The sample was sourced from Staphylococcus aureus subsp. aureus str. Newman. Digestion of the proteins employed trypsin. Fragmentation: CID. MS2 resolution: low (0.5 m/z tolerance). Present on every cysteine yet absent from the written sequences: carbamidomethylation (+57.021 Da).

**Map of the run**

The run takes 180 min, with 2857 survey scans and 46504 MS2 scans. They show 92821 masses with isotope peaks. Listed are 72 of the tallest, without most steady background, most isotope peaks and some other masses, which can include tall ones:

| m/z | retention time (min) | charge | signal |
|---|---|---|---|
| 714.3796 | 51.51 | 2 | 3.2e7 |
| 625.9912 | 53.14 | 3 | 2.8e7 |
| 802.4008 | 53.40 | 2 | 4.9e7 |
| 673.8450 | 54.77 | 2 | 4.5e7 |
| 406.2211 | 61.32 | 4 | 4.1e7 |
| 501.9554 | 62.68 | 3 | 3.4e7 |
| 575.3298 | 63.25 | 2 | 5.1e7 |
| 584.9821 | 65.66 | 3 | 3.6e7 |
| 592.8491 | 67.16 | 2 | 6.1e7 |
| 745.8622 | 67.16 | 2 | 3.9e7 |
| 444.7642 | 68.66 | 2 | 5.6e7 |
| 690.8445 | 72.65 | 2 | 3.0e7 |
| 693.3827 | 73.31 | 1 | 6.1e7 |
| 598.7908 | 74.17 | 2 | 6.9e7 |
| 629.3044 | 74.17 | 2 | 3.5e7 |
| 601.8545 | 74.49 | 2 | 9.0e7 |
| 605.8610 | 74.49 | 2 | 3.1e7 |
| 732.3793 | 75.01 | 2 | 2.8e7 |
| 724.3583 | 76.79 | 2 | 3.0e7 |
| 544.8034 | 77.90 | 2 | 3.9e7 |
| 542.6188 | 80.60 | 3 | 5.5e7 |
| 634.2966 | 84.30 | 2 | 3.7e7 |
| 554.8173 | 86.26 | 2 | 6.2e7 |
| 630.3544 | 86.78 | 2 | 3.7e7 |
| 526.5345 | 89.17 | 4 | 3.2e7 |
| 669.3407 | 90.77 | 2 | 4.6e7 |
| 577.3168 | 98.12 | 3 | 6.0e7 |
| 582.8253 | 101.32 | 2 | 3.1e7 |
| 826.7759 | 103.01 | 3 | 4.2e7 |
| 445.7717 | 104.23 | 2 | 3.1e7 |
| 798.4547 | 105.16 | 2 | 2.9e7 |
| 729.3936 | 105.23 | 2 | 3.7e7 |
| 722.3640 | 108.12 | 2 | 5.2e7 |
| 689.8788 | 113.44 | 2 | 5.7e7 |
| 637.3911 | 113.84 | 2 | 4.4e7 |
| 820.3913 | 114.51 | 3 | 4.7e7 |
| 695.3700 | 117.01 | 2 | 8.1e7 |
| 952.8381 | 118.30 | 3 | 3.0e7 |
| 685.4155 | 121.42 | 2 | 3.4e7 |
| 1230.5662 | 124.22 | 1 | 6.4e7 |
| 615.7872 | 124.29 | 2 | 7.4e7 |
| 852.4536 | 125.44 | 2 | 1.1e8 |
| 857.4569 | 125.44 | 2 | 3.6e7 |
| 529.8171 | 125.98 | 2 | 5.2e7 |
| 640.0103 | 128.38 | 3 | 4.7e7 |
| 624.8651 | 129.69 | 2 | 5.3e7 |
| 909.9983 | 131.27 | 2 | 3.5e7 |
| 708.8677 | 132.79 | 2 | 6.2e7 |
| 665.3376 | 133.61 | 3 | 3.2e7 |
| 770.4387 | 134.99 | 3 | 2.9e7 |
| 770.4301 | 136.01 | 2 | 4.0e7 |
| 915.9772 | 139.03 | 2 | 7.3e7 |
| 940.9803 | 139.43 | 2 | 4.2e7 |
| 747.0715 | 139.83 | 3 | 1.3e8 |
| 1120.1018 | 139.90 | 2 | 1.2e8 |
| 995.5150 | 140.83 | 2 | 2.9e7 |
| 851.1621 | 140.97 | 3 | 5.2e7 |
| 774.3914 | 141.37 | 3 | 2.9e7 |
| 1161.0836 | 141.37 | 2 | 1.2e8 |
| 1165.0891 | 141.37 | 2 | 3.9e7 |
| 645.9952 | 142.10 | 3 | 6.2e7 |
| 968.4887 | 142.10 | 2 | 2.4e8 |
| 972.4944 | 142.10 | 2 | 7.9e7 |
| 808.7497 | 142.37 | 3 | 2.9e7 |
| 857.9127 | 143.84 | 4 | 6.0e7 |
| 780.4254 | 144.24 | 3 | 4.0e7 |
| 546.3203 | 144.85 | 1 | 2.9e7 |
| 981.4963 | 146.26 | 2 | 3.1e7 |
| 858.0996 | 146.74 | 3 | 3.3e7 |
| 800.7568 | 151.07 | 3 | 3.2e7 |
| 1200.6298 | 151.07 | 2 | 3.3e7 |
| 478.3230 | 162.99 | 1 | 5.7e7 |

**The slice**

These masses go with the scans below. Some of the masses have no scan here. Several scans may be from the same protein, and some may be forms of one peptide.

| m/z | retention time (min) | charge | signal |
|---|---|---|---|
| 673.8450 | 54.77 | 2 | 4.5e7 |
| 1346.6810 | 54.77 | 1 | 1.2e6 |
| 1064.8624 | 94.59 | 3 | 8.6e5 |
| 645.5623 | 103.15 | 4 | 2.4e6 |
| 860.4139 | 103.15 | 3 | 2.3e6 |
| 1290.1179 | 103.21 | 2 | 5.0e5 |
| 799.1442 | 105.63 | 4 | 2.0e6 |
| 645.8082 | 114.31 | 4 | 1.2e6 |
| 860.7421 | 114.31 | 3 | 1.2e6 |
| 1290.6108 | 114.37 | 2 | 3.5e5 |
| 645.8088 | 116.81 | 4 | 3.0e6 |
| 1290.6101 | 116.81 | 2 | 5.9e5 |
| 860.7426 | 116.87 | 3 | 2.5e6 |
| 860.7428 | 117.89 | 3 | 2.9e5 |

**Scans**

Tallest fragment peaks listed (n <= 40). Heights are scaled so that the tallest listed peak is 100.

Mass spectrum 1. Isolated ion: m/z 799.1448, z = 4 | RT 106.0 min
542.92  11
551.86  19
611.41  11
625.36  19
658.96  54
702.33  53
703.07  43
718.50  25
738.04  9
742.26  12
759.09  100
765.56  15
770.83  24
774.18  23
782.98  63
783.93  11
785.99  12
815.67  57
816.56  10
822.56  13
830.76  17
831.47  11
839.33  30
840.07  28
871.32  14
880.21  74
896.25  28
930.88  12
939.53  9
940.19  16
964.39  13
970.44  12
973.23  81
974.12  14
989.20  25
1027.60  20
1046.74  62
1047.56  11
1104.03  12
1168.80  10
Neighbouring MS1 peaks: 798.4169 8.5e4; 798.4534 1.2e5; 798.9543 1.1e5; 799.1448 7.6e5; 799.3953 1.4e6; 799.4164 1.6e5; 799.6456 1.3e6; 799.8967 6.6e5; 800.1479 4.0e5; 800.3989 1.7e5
Best candidate: NN[+0.9840]GGGHLNHSLFWELLSPNSEEKGTVVEK (65%); alternatively NNGGGHLN[+0.9840]HSLFWELLSPNSEEKGTVVEK (15%); alternatively N[+0.9840]NGGGHLNHSLFWELLSPNSEEKGTVVEK (5%)
Localization is not certain.
Labelled peaks (best match):
702.33  y13 2+
759.09  y14 2+
815.67  y15 2+
880.21  y16 2+
973.23  y17 2+
1046.74  y18 2+
551.86  b11 2+
625.36  b12 2+
718.50  b13 2+
782.98  b14 2+
839.33  b15 2+
896.25  b16 2+
939.53  b17 2+
658.96  y12 2+ or b18 3+
989.20  y27 3+ or b10

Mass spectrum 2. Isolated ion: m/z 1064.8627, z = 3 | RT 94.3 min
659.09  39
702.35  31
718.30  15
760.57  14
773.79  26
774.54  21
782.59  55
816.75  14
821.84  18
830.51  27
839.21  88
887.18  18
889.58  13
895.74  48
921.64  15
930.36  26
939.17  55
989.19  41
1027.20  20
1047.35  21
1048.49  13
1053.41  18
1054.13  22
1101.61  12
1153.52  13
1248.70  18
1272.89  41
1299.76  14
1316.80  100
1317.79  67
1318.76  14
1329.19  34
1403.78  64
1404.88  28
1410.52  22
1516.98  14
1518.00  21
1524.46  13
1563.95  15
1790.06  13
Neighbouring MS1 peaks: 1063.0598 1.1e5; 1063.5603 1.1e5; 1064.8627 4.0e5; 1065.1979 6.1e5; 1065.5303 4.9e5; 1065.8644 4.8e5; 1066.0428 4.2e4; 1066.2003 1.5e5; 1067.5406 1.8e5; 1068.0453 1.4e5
Best candidate: NNGGGHLNHSLFWELLSPNSEEKGTVVEK (90%)
Labelled peaks:
760.57  y7
889.58  y8
1316.80  y12
1403.78  y13
702.35  y13 2+
1516.98  y14
989.19  y27 3+
1027.20  y28 3+
1101.61  b11
1248.70  b12
718.30  b13 2+
1563.95  b14
782.59  b14 2+
839.21  b15 2+
1790.06  b16
895.74  b16 2+
939.17  b17 2+
1299.76  y12-NH3
659.09  b18 3+ or y12 2+
773.79  b14-H2O 2+ or b14-NH3 2+
1317.79  y12 13C
1404.88  y13 13C

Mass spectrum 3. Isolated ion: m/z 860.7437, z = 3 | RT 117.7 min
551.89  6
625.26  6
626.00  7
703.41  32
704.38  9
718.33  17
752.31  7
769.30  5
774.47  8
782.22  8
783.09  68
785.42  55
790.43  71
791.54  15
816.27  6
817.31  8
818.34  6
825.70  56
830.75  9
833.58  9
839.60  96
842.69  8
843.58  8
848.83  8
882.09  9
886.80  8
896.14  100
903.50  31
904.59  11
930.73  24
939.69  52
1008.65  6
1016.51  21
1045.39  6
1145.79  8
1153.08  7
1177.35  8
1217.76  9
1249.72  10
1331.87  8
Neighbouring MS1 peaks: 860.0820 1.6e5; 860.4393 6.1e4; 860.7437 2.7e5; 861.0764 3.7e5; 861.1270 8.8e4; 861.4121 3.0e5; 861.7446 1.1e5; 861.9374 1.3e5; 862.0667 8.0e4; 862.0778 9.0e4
Relative to scan 2, this peptide measures about 612.36 Da lighter. Shared peaks include scan 2's b13 2+, b15 2+ and b16 2+.
Best candidate: NN[+0.9840]GGGHLNHSLFWELLSPNSEEK (65%); alternatively NNGGGHLN[+0.9840]HSLFWELLSPNSEEK (10%); alternatively N[+0.9840]NGGGHLNHSLFWELLSPNSEEK (10%)
Localization is not certain.
Labelled peaks (best match):
703.41  y6
790.43  y7
903.50  y8
1016.51  y9
1145.79  y10
1331.87  y11
551.89  b11 2+
1249.72  b12
625.26  b12 2+
718.33  b13 2+
783.09  b14 2+
839.60  b15 2+
896.14  b16 2+
939.69  b17 2+
1045.39  b19 2+
1153.08  b21 2+
769.30  b21 3+
1217.76  b22 2+
930.73  b17-H2O 2+
704.38  y6 13C
791.54  y7 13C
904.59  y8 13C

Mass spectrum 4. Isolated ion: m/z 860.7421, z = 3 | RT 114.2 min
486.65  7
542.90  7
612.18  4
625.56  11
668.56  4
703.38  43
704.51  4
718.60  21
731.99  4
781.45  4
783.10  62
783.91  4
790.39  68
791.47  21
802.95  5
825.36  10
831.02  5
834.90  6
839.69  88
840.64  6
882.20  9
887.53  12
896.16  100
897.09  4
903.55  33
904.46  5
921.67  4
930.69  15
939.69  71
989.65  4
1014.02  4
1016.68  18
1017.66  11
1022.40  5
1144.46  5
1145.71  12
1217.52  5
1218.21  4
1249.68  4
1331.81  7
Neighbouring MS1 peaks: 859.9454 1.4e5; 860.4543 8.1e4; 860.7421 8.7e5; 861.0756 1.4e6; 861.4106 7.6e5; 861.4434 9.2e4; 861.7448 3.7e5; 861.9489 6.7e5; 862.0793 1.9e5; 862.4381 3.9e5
Against scan 2, this peptide measures about 612.36 Da lighter. The peaks in common include scan 2's b13 2+, b15 2+ and b16 2+.
Best candidate: NN[+0.9840]GGGHLNHSLFWELLSPNSEEK (55%); alternatively NNGGGHLN[+0.9840]HSLFWELLSPNSEEK (15%); alternatively N[+0.9840]NGGGHLNHSLFWELLSPNSEEK (10%)
Localization is not certain.
Labelled peaks (best match):
703.38  y6
790.39  y7
903.55  y8
1016.68  y9
1145.71  y10
1331.81  y11
1022.40  y17 2+
989.65  b10
1249.68  b12
625.56  b12 2+
718.60  b13 2+
783.10  b14 2+
839.69  b15 2+
896.16  b16 2+
939.69  b17 2+
542.90  b11-H2O 2+
930.69  b17-H2O 2+
704.51  y6 13C
791.47  y7 13C
904.46  y8 13C
1017.66  y9 13C

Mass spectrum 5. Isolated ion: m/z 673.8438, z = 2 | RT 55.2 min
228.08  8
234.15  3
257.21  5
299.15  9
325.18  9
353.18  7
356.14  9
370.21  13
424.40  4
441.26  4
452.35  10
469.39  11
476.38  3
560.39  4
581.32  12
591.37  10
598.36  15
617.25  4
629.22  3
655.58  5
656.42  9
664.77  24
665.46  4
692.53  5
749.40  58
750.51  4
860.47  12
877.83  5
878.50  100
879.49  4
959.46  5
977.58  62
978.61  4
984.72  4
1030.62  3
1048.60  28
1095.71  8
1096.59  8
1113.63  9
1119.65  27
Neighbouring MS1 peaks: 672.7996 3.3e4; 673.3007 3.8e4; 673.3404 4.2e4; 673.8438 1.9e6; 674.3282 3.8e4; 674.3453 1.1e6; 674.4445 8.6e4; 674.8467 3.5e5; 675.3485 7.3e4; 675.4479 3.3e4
Best candidate: LNAAVEGTDLESK (99%)
Labelled peaks:
234.15  y2
476.38  y4
591.37  y5
692.53  y6
749.40  y7
878.50  y8
977.58  y9
1048.60  y10
1119.65  y11
560.39  y11 2+
228.08  b2
299.15  b3
370.21  b4
469.39  b5
598.36  b6
655.58  b7
984.72  b10
1113.63  b11
860.47  y8-H2O
959.46  y9-H2O
1030.62  y10-H2O
353.18  b4-NH3
452.35  b5-NH3
581.32  b6-NH3
1095.71  b11-H2O
441.26  a5
664.77  p-H2O 2+
750.51  y7 13C
879.49  y8 13C
978.61  y9 13C

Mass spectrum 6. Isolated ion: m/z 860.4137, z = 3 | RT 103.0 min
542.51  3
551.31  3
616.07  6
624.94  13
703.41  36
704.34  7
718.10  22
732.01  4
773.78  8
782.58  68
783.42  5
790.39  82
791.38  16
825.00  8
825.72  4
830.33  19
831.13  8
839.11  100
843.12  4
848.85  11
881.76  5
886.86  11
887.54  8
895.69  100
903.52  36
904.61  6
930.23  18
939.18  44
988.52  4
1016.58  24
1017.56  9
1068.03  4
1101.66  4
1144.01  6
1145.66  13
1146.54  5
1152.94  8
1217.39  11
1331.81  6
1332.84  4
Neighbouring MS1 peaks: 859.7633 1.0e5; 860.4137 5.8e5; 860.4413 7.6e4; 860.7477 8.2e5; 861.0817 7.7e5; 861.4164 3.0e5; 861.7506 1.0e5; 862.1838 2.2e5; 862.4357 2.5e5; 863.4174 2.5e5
Compared with scan 2, the neutral mass is about 613.35 Da lighter. Recurring here: scan 2's b11, b13 2+, b14 2+, b15 2+, b16 2+ and b17 2+. Moved by the same mass: scan 2's y12 to 703.41 (y6 here), y13 to 790.39 (y7 here), y14 to 903.52 (y8 here).
Best candidate: NNGGGHLNHSLFWELLSPNSEEK (90%)
Labelled peaks:
703.41  y6
790.39  y7
903.52  y8
1016.58  y9
1145.66  y10
1331.81  y11
988.52  b10
1101.66  b11
551.31  b11 2+
624.94  b12 2+
718.10  b13 2+
782.58  b14 2+
839.11  b15 2+
895.69  b16 2+
939.18  b17 2+
1152.94  b21 2+
1217.39  b22 2+
542.51  b11-H2O 2+
616.07  b12-H2O 2+
930.23  b17-H2O 2+
704.34  y6 13C
791.38  y7 13C
904.61  y8 13C
1017.56  y9 13C
1146.54  y10 13C
1332.84  y11 13C

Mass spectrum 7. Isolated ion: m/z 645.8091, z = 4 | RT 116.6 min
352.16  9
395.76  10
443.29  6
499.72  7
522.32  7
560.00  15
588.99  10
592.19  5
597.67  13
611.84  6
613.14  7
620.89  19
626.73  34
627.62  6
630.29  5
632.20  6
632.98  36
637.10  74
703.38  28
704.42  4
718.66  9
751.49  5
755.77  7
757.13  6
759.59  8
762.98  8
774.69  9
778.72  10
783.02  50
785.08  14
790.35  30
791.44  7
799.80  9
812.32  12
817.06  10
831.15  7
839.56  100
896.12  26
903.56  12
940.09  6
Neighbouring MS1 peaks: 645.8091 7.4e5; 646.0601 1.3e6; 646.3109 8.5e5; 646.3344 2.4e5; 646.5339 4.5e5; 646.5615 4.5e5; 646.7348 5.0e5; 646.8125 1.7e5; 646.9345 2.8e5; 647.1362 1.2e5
Compared with scan 6, this peptide measures about 0.99 Da heavier. The peaks in common include scan 6's b14 2+, b15 2+, b16 2+, y6, y7 and y8.
Best candidate: NN[+0.9840]GGGHLNHSLFWELLSPNSEEK (60%); alternatively N[+0.9840]NGGGHLNHSLFWELLSPNSEEK (15%); alternatively NNGGGHLN[+0.9840]HSLFWELLSPNSEEK (10%)
Localization is not certain.
Labelled peaks (best match):
703.38  y6
352.16  y6 2+
790.35  y7
395.76  y7 2+
903.56  y8
718.66  b13 2+
783.02  b14 2+
839.56  b15 2+
560.00  b15 3+
896.12  b16 2+
597.67  b16 3+
626.73  b17 3+
812.32  b22 3+
704.42  y6 13C
791.44  y7 13C

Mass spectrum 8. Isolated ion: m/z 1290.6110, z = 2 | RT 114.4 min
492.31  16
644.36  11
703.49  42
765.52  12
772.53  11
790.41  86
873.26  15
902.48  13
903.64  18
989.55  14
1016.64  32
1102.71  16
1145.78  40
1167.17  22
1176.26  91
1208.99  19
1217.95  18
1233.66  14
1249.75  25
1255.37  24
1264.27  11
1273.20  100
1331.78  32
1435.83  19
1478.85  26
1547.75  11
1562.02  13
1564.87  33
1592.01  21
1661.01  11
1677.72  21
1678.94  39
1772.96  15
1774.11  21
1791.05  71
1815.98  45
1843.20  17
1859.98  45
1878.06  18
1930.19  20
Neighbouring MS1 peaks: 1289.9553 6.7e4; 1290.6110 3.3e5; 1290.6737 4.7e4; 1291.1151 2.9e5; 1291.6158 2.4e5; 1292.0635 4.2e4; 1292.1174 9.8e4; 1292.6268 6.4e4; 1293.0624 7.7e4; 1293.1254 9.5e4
Against scan 6, this peptide measures about 0.99 Da heavier. Shared peaks include that scan's y6, y7, y8, y9, y10 and y11.
Best candidate: NN[+0.9840]GGGHLNHSLFWELLSPNSEEK (90%)
Labelled peaks:
492.31  y4
703.49  y6
790.41  y7
903.64  y8
1016.64  y9
1145.78  y10
1331.78  y11
1478.85  y12
1592.01  y13
1678.94  y14
1815.98  y15
1930.19  y16
1176.26  y21 2+
1233.66  y22 2+
765.52  b8
902.48  b9
989.55  b10
1102.71  b11
1249.75  b12
1435.83  b13
1564.87  b14
1791.05  b16
1878.06  b17
1217.95  b22 2+
772.53  y7-H2O
1661.01  y14-H2O
1547.75  b14-NH3
1772.96  b16-H2O
1859.98  b17-H2O

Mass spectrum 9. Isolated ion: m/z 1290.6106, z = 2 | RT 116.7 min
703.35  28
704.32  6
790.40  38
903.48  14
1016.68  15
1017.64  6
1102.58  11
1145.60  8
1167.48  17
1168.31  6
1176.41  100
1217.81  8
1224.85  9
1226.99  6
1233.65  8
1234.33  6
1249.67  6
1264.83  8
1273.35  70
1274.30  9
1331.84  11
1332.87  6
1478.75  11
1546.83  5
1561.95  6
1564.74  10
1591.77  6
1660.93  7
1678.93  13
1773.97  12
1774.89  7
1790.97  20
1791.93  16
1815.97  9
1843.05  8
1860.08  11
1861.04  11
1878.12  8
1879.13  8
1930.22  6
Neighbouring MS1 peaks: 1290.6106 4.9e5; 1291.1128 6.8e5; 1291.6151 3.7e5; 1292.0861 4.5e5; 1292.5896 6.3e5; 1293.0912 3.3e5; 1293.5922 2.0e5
Same precursor as scan 8, but 2 min later. Recurring here: scan 8's y10, y11, y12, y13, y14, y15, y21 2+ and y22 2+.
Best candidate: NN[+0.9840]GGGHLNHSLFWELLSPNSEEK (90%); alternatively NNGGGHLN[+0.9840]HSLFWELLSPNSEEK (5%)
Localization is not certain.
Labelled peaks (best match):
703.35  y6
790.40  y7
903.48  y8
1016.68  y9
1145.60  y10
1331.84  y11
1478.75  y12
1591.77  y13
1678.93  y14
1815.97  y15
1176.41  y21 2+
1233.65  y22 2+
1102.58  b11
1249.67  b12
1564.74  b14
1790.97  b16
1878.12  b17
1217.81  b22 2+
1224.85  y22-H2O 2+
1546.83  b14-H2O
1773.97  b16-NH3
1860.08  b17-H2O
704.32  y6 13C
1017.64  y9 13C
1332.87  y11 13C
1774.89  b16-NH3 13C
1791.93  b16 13C
1861.04  b17-H2O 13C
1879.13  b17 13C

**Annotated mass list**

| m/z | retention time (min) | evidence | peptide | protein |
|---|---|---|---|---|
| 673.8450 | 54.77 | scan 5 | LNAAVEGTDLESK | sodA |
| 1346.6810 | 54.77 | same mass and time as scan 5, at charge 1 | LNAAVEGTDLESK | sodA |
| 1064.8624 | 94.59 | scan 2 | NNGGGHLNHSLFWELLSPNSEEKGTVVEK | sodA |
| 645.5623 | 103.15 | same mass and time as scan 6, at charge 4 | NNGGGHLNHSLFWELLSPNSEEK | sodA |
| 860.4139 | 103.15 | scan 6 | NNGGGHLNHSLFWELLSPNSEEK | sodA |
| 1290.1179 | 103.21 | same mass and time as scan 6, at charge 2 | NNGGGHLNHSLFWELLSPNSEEK | sodA |
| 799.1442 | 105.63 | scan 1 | NN[+0.9840]GGGHLNHSLFWELLSPNSEEKGTVVEK (site uncertain) | sodA |
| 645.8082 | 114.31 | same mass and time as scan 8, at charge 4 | NN[+0.9840]GGGHLNHSLFWELLSPNSEEK | sodA |
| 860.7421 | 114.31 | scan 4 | NN[+0.9840]GGGHLNHSLFWELLSPNSEEK (uncertain) | sodA, if the peptide is right |
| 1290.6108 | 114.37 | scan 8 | NN[+0.9840]GGGHLNHSLFWELLSPNSEEK | sodA |
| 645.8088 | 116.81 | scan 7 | NN[+0.9840]GGGHLNHSLFWELLSPNSEEK (site uncertain) | sodA |
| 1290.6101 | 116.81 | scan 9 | NN[+0.9840]GGGHLNHSLFWELLSPNSEEK (site uncertain) | sodA |
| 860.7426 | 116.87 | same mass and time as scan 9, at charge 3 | NN[+0.9840]GGGHLNHSLFWELLSPNSEEK (site uncertain) | sodA |
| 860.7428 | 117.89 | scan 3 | NN[+0.9840]GGGHLNHSLFWELLSPNSEEK (site uncertain) | sodA |

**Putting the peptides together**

- Scans 1, 2, 3, 5, 6, 7, 8 and 9: 3 peptides of Superoxide dismutase [Mn/Fe] 1 (sodA, P0A0J1). These scans cover residues 39-51 and 73-101 of its 199 residues. Scan 4 may belong here too.